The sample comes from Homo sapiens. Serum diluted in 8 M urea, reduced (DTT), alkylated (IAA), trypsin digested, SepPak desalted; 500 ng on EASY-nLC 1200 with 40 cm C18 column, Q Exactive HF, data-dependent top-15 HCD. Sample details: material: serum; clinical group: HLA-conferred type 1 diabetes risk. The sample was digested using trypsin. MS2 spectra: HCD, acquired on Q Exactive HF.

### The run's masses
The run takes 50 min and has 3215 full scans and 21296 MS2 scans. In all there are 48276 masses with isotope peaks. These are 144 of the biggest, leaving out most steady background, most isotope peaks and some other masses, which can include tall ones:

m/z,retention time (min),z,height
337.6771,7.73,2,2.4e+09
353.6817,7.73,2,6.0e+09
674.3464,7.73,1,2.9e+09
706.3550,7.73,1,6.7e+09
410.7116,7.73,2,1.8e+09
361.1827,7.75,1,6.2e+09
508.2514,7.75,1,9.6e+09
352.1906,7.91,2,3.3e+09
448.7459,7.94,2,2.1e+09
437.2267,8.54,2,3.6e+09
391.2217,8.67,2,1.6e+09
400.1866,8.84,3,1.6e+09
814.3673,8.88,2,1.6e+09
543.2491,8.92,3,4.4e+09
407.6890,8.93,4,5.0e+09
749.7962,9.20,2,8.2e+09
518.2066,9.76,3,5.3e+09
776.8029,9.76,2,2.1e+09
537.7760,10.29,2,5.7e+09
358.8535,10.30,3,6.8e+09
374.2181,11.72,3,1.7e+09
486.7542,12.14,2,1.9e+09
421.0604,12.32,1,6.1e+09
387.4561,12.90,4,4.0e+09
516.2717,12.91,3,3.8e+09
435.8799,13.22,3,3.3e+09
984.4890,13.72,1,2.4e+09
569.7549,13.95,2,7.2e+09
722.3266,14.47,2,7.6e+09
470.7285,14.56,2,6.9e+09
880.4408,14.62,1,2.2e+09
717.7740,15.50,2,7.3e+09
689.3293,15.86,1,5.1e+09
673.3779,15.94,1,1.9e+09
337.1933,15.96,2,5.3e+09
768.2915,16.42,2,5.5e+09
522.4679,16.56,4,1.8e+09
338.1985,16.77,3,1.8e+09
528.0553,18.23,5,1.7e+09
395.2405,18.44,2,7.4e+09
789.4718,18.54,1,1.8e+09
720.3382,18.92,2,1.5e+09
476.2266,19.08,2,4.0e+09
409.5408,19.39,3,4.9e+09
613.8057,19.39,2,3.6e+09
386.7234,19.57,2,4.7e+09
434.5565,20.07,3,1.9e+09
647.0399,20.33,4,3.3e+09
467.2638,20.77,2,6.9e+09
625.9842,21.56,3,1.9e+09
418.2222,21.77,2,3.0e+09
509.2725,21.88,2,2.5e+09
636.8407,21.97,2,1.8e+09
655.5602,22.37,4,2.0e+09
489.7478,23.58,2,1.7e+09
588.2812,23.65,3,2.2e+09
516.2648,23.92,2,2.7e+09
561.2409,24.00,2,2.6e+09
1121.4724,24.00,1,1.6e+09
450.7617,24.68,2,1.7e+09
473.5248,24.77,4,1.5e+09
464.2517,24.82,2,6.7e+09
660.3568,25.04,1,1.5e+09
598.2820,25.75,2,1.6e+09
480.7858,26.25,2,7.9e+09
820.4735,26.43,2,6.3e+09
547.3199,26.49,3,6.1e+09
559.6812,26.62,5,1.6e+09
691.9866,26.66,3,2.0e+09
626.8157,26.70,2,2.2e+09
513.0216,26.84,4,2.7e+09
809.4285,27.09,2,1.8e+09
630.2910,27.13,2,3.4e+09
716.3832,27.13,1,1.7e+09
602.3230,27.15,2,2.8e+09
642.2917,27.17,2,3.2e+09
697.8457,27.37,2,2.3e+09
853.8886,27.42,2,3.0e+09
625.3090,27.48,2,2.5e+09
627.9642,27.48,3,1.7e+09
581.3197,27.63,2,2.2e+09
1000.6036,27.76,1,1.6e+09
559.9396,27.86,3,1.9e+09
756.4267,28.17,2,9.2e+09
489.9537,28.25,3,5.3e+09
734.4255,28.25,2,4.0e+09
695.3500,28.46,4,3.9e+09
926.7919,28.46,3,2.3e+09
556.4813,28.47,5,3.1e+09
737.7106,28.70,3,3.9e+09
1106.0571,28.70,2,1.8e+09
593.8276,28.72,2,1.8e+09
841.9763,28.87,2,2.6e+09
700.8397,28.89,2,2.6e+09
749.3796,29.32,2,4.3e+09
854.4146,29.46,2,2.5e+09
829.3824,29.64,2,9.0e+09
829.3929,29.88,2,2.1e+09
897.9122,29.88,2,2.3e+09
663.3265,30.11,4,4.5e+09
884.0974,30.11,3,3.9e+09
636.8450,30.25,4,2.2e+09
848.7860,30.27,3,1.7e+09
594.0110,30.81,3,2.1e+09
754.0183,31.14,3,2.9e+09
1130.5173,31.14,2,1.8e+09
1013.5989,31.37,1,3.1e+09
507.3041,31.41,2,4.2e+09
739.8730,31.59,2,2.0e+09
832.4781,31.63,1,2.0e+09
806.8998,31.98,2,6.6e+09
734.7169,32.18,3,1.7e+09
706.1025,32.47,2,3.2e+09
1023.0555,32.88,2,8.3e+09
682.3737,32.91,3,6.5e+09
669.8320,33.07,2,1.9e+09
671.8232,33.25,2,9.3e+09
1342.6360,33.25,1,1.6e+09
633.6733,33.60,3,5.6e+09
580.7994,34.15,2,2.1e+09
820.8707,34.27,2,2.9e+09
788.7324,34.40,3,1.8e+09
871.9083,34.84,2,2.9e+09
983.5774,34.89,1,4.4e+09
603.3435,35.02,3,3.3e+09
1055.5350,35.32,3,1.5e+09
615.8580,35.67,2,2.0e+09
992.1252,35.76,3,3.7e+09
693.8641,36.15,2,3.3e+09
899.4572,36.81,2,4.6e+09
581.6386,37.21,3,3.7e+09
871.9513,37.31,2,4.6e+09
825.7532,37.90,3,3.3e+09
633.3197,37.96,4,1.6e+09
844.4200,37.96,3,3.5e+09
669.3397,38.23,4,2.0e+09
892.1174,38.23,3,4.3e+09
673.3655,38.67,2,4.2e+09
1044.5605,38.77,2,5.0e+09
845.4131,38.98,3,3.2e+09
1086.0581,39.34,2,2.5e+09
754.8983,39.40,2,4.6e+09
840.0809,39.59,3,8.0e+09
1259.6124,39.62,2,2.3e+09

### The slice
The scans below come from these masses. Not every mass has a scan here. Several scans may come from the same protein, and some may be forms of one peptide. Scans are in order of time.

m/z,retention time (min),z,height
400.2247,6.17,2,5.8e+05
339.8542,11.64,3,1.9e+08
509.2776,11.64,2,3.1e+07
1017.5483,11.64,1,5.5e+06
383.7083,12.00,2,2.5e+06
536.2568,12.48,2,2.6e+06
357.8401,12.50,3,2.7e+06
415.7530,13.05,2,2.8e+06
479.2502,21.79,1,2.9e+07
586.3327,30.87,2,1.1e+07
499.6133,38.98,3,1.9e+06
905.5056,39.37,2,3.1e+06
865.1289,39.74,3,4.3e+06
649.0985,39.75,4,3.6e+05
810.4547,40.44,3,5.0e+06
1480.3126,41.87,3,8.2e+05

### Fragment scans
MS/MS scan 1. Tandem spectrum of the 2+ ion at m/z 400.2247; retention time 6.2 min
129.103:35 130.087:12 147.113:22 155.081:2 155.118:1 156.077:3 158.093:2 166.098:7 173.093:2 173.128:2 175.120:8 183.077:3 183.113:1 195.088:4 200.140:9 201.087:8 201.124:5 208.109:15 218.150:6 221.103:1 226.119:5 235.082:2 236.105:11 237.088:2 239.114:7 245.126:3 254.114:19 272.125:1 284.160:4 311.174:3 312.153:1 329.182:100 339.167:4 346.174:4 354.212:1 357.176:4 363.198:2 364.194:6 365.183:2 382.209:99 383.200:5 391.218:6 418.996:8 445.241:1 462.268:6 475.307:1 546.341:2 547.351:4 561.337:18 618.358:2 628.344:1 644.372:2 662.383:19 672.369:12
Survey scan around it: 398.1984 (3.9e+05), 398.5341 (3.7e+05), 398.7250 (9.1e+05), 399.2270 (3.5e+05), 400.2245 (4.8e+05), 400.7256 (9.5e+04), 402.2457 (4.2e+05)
Proposed sequence: HTVVTSR (0.99)
Protein: Inter-alpha-trypsin inhibitor heavy chain H4 (ITIH4, Q14624)
Fragment ions: y1-NH3+ (158.093) | y1+ (175.120) | b2-H2O+ (221.103) | b2+ (239.114) | y2-NH3+ (245.126) | y3-NH3+ (346.174) | y3+ (363.198) | precursor-H2O++ (391.218) | y4-NH3+ (445.241) | y4+ (462.268) | y5+ (561.337) | y6-H2O+ (644.372) | y6+ (662.383)

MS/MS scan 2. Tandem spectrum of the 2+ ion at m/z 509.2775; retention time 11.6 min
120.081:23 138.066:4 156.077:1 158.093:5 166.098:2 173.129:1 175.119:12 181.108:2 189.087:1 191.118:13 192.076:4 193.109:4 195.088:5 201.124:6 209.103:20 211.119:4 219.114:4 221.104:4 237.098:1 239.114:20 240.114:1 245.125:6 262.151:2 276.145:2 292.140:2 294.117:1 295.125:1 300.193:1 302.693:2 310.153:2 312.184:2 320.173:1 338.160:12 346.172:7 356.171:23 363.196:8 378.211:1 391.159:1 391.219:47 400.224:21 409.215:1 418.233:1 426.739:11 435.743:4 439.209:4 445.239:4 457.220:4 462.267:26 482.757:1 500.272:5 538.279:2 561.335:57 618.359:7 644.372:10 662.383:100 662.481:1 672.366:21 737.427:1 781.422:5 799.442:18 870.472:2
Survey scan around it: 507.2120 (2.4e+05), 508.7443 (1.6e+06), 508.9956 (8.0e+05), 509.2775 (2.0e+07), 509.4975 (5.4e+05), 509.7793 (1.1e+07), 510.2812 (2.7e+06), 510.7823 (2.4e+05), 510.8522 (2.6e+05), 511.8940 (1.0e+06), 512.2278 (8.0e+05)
Relative to scan 1, this peptide measures about 218.11 Da heavier. Shared peaks include scan 1's y1+, y3+, y4+, y5+ and y6+. Shifted by that mass: that scan's b2+ to 457.220 (b4+ here).
Proposed sequence: FAHTVVTSR (0.99)
Protein: Inter-alpha-trypsin inhibitor heavy chain H4 (ITIH4, Q14624)
Fragment ions: imm F (120.081) | y1-NH3+ (158.093) | internal-TV-CO (173.129) | y1+ (175.119) | internal-AH-CO (181.108) | internal-TS (189.087) | a2+ (191.118) | internal-TV (201.124) | internal-AH (209.103) | internal-HT-CO (211.119) | b2+ (219.114) | internal-HT-H2O (221.104) | internal-HT (239.114) | internal-HT isotope (240.114) | y2-NH3+ (245.125) | y2+ (262.151) | internal-AHT-H2O (292.140) | internal-TVV (300.193) | internal-AHT (310.153) | b3-H2O+ (338.160) | y3-NH3+ (346.172) | b3+ (356.171) | y3+ (363.196) | y7-H2O++ (391.219) | y7++ (400.224) | y8-H2O++ (426.739) | y8++ (435.743) | b4-H2O+ (439.209) | y4-NH3+ (445.239) | b4+ (457.220) | y4+ (462.267) | precursor-H2O++ (500.272) | b5-H2O+ (538.279) | y5+ (561.335) | y6-H2O+ (644.372) | y6+ (662.383) | y7+ (799.442) | y8+ (870.472)

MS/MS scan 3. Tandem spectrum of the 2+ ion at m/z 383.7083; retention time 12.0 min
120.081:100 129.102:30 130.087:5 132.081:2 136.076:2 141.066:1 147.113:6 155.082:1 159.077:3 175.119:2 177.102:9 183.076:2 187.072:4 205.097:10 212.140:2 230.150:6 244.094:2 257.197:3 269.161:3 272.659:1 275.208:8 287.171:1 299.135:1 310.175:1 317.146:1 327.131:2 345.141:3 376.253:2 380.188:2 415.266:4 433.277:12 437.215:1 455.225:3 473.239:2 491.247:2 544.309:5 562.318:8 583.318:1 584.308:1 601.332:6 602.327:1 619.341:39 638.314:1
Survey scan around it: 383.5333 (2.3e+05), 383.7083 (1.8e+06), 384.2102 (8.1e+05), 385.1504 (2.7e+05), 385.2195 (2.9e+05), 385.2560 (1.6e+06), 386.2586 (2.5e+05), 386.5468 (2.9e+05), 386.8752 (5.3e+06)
Proposed sequence: FGEKGTK (0.90)
Protein: E3 ubiquitin-protein ligase TRIM71 (TRIM71, Q2Q1W2)
Fragment ions: imm F (120.081) | y1-H2O+ (129.102) | y1-NH3+ (130.087) | internal-GT-H2O (141.066) | y1+ (147.113) | internal-GT (159.077) | a2+ (177.102) | internal-GE (187.072) | b2+ (205.097) | y2-H2O+ (230.150) | y5-H2O++ (272.659) | y3-H2O+ (287.171) | y6++ (310.175) | y4-H2O+ (415.266) | y4+ (433.277) | y5-H2O+ (544.309) | y5+ (562.318) | y6-H2O+ (601.332) | y6+ (619.341)

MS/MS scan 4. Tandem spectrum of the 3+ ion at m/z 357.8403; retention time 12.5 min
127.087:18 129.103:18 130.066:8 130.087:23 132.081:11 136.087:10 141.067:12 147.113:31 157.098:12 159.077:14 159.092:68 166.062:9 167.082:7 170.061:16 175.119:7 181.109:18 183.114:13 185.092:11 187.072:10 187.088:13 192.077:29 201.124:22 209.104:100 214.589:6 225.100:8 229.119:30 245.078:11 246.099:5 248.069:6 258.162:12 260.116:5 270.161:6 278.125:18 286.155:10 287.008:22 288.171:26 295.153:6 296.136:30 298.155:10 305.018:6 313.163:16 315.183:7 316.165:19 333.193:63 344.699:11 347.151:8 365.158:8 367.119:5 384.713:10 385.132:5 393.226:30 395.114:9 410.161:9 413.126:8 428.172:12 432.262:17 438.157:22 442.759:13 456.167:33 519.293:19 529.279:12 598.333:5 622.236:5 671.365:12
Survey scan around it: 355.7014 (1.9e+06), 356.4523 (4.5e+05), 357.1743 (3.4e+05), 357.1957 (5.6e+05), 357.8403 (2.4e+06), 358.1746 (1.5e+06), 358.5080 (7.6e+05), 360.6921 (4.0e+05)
Proposed sequence: AHSC[+57.0215]PSVWK (0.99)
Protein: Vitamin K-dependent protein S (PROS1, P07225)
Fragment ions: y1-H2O+ (129.103) | y1-NH3+ (130.087) | y1+ (147.113) | internal-PS-CO (157.098) | imm W (159.092) | internal-PS-H2O (167.082) | a2+ (181.109) | internal-PS (185.092) | b2+ (209.104) | internal-HS (225.100) | internal-SC[+57.0215] (248.069) | internal-VW-CO (258.162) | b3-H2O+ (278.125) | internal-VW (286.155) | b3+ (296.136) | y2-H2O+ (315.183) | y2-NH3+ (316.165) | y2+ (333.193) | internal-HSC[+57.0215]-H2O (367.119) | internal-HSC[+57.0215] (385.132) | a4+ (428.172) | y3+ (432.262) | b4-H2O+ (438.157) | b4+ (456.167) | y4+ (519.293) | y5-H2O+ (598.333) | b6-H2O+ (622.236)

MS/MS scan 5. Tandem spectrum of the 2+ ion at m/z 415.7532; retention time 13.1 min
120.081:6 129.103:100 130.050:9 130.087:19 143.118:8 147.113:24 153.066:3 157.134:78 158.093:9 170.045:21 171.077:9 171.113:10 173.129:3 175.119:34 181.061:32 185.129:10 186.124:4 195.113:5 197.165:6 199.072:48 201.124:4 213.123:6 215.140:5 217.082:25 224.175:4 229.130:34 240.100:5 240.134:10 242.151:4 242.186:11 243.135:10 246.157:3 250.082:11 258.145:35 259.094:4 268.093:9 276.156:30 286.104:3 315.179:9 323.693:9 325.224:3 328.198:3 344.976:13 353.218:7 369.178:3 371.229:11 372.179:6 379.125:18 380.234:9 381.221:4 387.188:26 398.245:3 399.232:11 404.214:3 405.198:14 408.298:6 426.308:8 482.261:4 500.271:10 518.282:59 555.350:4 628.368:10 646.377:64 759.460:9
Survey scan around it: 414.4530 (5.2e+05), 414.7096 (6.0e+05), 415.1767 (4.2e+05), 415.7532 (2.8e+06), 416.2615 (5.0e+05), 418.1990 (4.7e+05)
Proposed sequence: ALKLEEK (0.99)
Protein: Complement C3 (C3, P01024) (or a close relative)
Fragment ions: y1-H2O+ (129.103) | y1-NH3+ (130.087) | y1+ (147.113) | a2+ (157.134) | b2+ (185.129) | internal-LE-CO (215.140) | internal-LK (242.186) | internal-LE (243.135) | y2-H2O+ (258.145) | internal-EE (259.094) | y2+ (276.156) | y5-NH3++ (315.179) | y5++ (323.693) | y6-H2O++ (371.229) | internal-LEE (372.179) | y6++ (380.234) | y3-H2O+ (387.188) | y3+ (405.198) | b4-H2O+ (408.298) | b4+ (426.308) | y4-H2O+ (500.271) | y4+ (518.282) | b5+ (555.350) | y5-H2O+ (628.368) | y5+ (646.377) | y6+ (759.460)

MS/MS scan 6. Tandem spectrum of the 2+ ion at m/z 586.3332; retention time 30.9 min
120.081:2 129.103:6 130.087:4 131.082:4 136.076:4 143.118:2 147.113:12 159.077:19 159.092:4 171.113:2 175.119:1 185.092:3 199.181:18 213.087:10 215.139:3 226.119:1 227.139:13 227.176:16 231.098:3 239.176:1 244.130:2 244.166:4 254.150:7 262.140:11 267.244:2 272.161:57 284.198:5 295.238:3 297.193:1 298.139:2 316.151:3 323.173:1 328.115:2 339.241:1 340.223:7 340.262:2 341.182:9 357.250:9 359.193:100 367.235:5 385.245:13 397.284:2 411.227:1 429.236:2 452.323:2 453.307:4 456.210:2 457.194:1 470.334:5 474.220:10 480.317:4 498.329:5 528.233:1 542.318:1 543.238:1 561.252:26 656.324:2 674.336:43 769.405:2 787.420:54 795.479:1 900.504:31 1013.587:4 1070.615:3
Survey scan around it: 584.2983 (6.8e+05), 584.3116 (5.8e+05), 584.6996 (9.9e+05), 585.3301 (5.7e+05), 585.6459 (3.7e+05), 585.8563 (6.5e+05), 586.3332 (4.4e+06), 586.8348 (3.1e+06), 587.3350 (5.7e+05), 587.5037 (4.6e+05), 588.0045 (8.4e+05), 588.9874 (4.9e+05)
Proposed sequence: TGLLLLSDPDK (0.99)
Protein: Inter-alpha-trypsin inhibitor heavy chain H4 (ITIH4, Q14624)
Fragment ions: y1-H2O+ (129.103) | y1-NH3+ (130.087) | a2+ (131.082) | internal-GL-CO (143.118) | y1+ (147.113) | b2+ (159.077) | internal-GL (171.113) | internal-DP-CO (185.092) | internal-LL-CO (199.181) | internal-DP (213.087) | internal-LL (227.176) | y2-H2O+ (244.130) | a3+ (244.166) | b3-H2O+ (254.150) | y2+ (262.140) | b3+ (272.161) | internal-GLL (284.198) | internal-LSD-H2O (298.139) | internal-LSD (316.151) | internal-DPD (328.115) | internal-LLL (340.262) | y3-H2O+ (341.182) | a4+ (357.250) | y3+ (359.193) | b4-H2O+ (367.235) | b4+ (385.245) | internal-GLLL (397.284) | internal-LLSD (429.236) | y4-H2O+ (456.210) | y4-NH3+ (457.194) | a5+ (470.334) | y4+ (474.220) | b5-H2O+ (480.317) | b5+ (498.329) | y5-H2O+ (543.238) | y5+ (561.252) | y6-H2O+ (656.324) | y6+ (674.336) | y7-H2O+ (769.405) | y7+ (787.420) | y8+ (900.504) | y9+ (1013.587) | y10+ (1070.615)

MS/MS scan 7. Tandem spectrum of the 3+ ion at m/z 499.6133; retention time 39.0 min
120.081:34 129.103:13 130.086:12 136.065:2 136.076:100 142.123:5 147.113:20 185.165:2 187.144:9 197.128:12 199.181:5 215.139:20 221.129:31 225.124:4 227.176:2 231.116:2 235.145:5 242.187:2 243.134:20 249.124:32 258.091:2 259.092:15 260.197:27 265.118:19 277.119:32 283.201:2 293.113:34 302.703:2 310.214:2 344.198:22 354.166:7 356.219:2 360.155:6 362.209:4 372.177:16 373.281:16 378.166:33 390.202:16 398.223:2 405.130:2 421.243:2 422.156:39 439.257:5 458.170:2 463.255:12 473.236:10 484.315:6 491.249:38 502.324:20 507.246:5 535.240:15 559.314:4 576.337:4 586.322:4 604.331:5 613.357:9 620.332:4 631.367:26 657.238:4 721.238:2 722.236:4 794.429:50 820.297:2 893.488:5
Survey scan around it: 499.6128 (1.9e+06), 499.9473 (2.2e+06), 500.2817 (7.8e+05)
Proposed sequence: ITFELVYEELLK (0.99)
Protein: Inter-alpha-trypsin inhibitor heavy chain H4 (ITIH4, Q14624)
Fragment ions: imm F (120.081) | y1-H2O+ (129.103) | y1-NH3+ (130.086) | imm Y (136.076) | y1+ (147.113) | y3++ (187.144) | b2-H2O+ (197.128) | internal-LL-CO (199.181) | b2+ (215.139) | internal-TF-CO (221.129) | internal-EL-H2O (225.124) | internal-LL (227.176) | y2-H2O+ (242.187) | internal-EL (243.134) | internal-TF (249.124) | internal-EE (259.092) | y2+ (260.197) | internal-YE-CO (265.118) | internal-FE (277.119) | internal-YE (293.113) | b3-H2O+ (344.198) | internal-EEL-H2O (354.166) | internal-ELL (356.219) | internal-TFE-H2O (360.155) | b3+ (362.209) | internal-EEL (372.177) | y3+ (373.281) | internal-TFE (378.166) | internal-FEL (390.202) | internal-YEE (422.156) | a4+ (463.255) | b4-H2O+ (473.236) | y4-H2O+ (484.315) | b4+ (491.249) | y4+ (502.324) | internal-YEEL (535.240) | y9-H2O++ (559.314) | a5+ (576.337) | b5-H2O+ (586.322) | b5+ (604.331) | y5-H2O+ (613.357) | y5+ (631.367) | y6+ (794.429)

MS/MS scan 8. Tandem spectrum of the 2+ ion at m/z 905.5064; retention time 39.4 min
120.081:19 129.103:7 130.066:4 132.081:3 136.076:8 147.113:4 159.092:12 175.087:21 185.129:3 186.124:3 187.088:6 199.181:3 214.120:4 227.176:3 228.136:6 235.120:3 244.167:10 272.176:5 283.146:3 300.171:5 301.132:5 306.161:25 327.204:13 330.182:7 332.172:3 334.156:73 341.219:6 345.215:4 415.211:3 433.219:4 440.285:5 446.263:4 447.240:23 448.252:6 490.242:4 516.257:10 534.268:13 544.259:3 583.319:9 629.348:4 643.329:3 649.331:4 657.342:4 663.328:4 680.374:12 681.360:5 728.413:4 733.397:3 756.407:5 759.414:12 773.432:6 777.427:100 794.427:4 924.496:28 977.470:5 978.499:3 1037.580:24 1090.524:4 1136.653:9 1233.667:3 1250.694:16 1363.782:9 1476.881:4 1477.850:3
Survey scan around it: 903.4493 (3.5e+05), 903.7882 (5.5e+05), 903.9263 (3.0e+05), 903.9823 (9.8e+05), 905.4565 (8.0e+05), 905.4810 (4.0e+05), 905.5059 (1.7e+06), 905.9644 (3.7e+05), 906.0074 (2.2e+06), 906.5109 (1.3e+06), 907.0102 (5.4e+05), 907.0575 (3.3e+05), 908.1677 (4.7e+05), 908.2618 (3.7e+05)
Proposed sequence: FWLLNVLFPPHTTPK (0.99)
Protein: Phosphatidylcholine-sterol acyltransferase (LCAT, P04180)
Fragment ions: imm F (120.081) | y1-H2O+ (129.103) | y1+ (147.113) | imm W (159.092) | internal-NV-CO (186.124) | internal-LL-CO (199.181) | internal-NV (214.120) | internal-LL (227.176) | internal-LN (228.136) | internal-PH (235.120) | y2+ (244.167) | internal-WL-CO (272.176) | internal-WL (300.171) | a2+ (306.161) | y3-H2O+ (327.204) | internal-PPH (332.172) | b2+ (334.156) | internal-LLN (341.219) | y3+ (345.215) | internal-PPHT (433.219) | internal-LLNV (440.285) | y4+ (446.263) | b3+ (447.240) | internal-PPHTT (534.268) | y5+ (583.319) | b5-NH3+ (657.342) | y6+ (680.374) | b12++ (733.397) | b6-NH3+ (756.407) | y7-H2O+ (759.414) | b6+ (773.432) | y7+ (777.427) | y8+ (924.496) | y9+ (1037.580) | y10+ (1136.653) | y11-NH3+ (1233.667) | y11+ (1250.694) | y12+ (1363.782)

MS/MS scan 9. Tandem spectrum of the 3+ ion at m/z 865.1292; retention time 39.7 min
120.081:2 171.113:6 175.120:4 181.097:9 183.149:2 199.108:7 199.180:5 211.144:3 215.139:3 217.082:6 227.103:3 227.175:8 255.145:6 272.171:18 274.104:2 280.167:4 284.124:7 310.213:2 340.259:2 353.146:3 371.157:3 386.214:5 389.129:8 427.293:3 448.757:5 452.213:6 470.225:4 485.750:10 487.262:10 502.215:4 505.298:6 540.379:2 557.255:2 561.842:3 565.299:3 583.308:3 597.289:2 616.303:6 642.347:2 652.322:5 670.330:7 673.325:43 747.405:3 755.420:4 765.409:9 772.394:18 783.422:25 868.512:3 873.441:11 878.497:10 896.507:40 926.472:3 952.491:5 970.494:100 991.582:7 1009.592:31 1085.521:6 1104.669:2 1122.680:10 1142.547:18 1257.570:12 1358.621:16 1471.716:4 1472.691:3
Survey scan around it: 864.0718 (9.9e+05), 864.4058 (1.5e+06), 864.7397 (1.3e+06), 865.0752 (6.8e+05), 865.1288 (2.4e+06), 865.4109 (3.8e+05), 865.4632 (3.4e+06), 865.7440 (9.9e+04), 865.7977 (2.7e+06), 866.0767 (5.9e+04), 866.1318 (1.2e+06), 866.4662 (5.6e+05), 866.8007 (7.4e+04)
Proposed sequence: LPEGSVSLIILLTDGDPTVGETNPR (0.99)
Protein: Inter-alpha-trypsin inhibitor heavy chain H4 (ITIH4, Q14624)
Fragment ions: internal-PT-CO (171.113) | y1+ (175.120) | internal-PT-H2O (181.097) | a2+ (183.149) | internal-PT (199.108) | internal-LI-CO (199.180) | b2+ (211.144) | internal-LT (215.139) | internal-TD (217.082) | internal-PE (227.103) | internal-LI (227.175) | y2-NH3+ (255.145) | y2+ (272.171) | internal-EGS (274.104) | internal-PEG (284.124) | internal-LII (340.259) | internal-PEGS (371.157) | y3+ (386.214) | internal-TDGD (389.129) | internal-SLII (427.293) | internal-PEGSV (470.225) | y9++ (485.750) | y4+ (487.262) | internal-PEGSVS (557.255) | b6-H2O+ (565.299) | b6+ (583.308) | y5+ (616.303) | y6+ (673.325) | b8-H2O+ (765.409) | y7+ (772.394) | b8+ (783.422) | a9+ (868.512) | y8+ (873.441) | b9-H2O+ (878.497) | b9+ (896.507) | y9-H2O+ (952.491) | y9+ (970.494) | b10-H2O+ (991.582) | b10+ (1009.592) | y10+ (1085.521) | b11-H2O+ (1104.669) | b11+ (1122.680) | y11+ (1142.547) | y12+ (1257.570) | y13+ (1358.621)

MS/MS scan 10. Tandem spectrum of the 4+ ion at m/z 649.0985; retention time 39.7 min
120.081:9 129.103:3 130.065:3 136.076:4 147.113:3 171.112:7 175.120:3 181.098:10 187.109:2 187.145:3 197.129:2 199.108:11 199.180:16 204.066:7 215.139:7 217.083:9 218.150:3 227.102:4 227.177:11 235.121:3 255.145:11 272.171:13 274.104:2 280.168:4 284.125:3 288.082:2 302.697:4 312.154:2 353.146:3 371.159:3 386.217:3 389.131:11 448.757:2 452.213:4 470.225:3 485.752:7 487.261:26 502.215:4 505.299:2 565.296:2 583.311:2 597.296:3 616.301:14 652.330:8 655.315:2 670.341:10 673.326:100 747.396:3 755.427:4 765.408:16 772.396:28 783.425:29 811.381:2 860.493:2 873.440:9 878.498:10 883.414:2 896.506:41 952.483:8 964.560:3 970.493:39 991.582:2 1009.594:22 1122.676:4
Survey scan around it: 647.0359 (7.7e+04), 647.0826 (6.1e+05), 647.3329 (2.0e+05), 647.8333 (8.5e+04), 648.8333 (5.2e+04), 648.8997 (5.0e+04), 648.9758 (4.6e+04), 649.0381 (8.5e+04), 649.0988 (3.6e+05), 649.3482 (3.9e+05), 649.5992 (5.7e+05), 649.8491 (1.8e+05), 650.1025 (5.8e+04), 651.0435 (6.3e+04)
Same neutral mass as scan 9, at another charge and at about the same time. Recurring here: that scan's y3+, y4+, y5+, y6+, y7+, y8+, y9+ and y9++.
Proposed sequence: LPEGSVSLIILLTDGDPTVGETNPR (0.99)
Protein: Inter-alpha-trypsin inhibitor heavy chain H4 (ITIH4, Q14624)
Fragment ions: internal-PT-CO (171.112) | y1+ (175.120) | internal-PT-H2O (181.098) | internal-SV (187.109) | internal-LT-CO (187.145) | internal-LT-H2O (197.129) | internal-PT (199.108) | internal-LI-CO (199.180) | internal-LT (215.139) | internal-TD (217.083) | internal-PE (227.102) | internal-LI (227.177) | y2-NH3+ (255.145) | y2+ (272.171) | internal-EGS (274.104) | internal-PEG (284.125) | internal-DGD (288.082) | internal-PEGS (371.159) | y3+ (386.217) | internal-TDGD (389.131) | internal-PEGSV (470.225) | y9++ (485.752) | y4+ (487.261) | b6-H2O+ (565.296) | b6+ (583.311) | y5+ (616.301) | b7-H2O+ (652.330) | y6-H2O+ (655.315) | b7+ (670.341) | y6+ (673.326) | a8+ (755.427) | b8-H2O+ (765.408) | y7+ (772.396) | b8+ (783.425) | y8+ (873.440) | b9-H2O+ (878.498) | b9+ (896.506) | y9-H2O+ (952.483) | y9+ (970.493) | b10-H2O+ (991.582) | b10+ (1009.594) | b11+ (1122.676)

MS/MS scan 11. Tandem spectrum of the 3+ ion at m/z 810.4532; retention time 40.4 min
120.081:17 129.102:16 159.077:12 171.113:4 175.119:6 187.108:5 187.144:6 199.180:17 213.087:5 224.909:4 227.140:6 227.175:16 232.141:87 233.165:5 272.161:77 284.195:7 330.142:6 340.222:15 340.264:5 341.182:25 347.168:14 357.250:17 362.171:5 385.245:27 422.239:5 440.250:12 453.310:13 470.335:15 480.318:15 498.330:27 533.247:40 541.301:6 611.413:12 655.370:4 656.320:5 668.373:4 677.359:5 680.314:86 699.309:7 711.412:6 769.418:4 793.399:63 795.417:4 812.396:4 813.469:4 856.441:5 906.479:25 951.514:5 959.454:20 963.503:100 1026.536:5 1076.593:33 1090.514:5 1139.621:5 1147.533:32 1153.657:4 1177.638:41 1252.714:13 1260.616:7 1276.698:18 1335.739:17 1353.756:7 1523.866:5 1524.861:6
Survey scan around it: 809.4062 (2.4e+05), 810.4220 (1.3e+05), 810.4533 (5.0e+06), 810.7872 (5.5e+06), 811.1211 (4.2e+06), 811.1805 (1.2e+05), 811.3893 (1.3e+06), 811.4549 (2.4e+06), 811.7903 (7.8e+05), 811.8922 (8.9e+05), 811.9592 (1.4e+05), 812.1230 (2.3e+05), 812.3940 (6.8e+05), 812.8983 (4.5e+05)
Compared with scan 6, this peptide measures about 1257.69 Da heavier. The peaks in common include that scan's b2+, b3+, b4+ and b5+.
Proposed sequence: TGLLLLSDPDKVTIGLLFWDGR (0.99)
Protein: Inter-alpha-trypsin inhibitor heavy chain H4 (ITIH4, Q14624)
Fragment ions: imm F (120.081) | b2+ (159.077) | internal-GL (171.113) | y1+ (175.119) | internal-LL-CO (199.180) | internal-DP (213.087) | internal-LL (227.175) | y2+ (232.141) | b3+ (272.161) | internal-GLL (284.195) | y3-NH3+ (330.142) | internal-PDK (341.182) | y3+ (347.168) | a4+ (357.250) | b4+ (385.245) | internal-PDKV (440.250) | a5+ (470.335) | b5-H2O+ (480.318) | b5+ (498.330) | y4+ (533.247) | internal-PDKVT (541.301) | b6+ (611.413) | b13-H2O++ (668.373) | y5+ (680.314) | y6+ (793.399) | b8+ (813.469) | y7+ (906.479) | y8+ (963.503) | y9+ (1076.593) | b11+ (1153.657) | y10+ (1177.638) | b12+ (1252.714) | y11+ (1276.698) | b13-H2O+ (1335.739) | b13+ (1353.756) | b15+ (1523.866) | b15+ isotope (1524.861)

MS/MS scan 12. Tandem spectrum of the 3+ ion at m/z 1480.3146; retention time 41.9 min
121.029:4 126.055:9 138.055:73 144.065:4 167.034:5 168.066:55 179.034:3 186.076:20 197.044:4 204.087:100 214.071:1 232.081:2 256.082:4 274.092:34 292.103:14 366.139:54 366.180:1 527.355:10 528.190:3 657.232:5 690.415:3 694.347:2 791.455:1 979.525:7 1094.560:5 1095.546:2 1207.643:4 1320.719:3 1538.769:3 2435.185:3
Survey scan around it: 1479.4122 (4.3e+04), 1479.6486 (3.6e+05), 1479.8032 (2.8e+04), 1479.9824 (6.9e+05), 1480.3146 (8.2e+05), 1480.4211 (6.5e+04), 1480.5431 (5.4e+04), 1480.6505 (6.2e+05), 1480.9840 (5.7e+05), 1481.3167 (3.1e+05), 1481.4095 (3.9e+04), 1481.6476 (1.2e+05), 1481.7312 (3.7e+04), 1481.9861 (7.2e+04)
Proposed sequence: none found

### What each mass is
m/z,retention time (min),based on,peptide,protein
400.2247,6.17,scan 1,HTVVTSR,ITIH4
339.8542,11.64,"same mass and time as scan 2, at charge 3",FAHTVVTSR,ITIH4
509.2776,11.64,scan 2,FAHTVVTSR,ITIH4
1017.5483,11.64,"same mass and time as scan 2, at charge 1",FAHTVVTSR,ITIH4
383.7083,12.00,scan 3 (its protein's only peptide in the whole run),FGEKGTK,TRIM71 (rests on one peptide)
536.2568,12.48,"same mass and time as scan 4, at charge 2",AHSC[+57.0215]PSVWK,PROS1
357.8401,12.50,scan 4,AHSC[+57.0215]PSVWK,PROS1
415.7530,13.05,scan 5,ALKLEEK,C3 (or a close relative)
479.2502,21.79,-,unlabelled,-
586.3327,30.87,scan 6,TGLLLLSDPDK,ITIH4
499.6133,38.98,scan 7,ITFELVYEELLK,ITIH4
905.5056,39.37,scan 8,FWLLNVLFPPHTTPK,LCAT
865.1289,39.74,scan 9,LPEGSVSLIILLTDGDPTVGETNPR,ITIH4
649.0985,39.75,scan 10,LPEGSVSLIILLTDGDPTVGETNPR,ITIH4
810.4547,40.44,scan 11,TGLLLLSDPDKVTIGLLFWDGR,ITIH4
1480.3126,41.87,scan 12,unlabelled,-

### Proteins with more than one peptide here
- Scans 1, 2, 6, 7, 9, 10 and 11: 6 peptides of Inter-alpha-trypsin inhibitor heavy chain H4 (ITIH4, Q14624). These scans cover residues 48-56, 140-151, 372-396 and 832-853 of its 930 residues.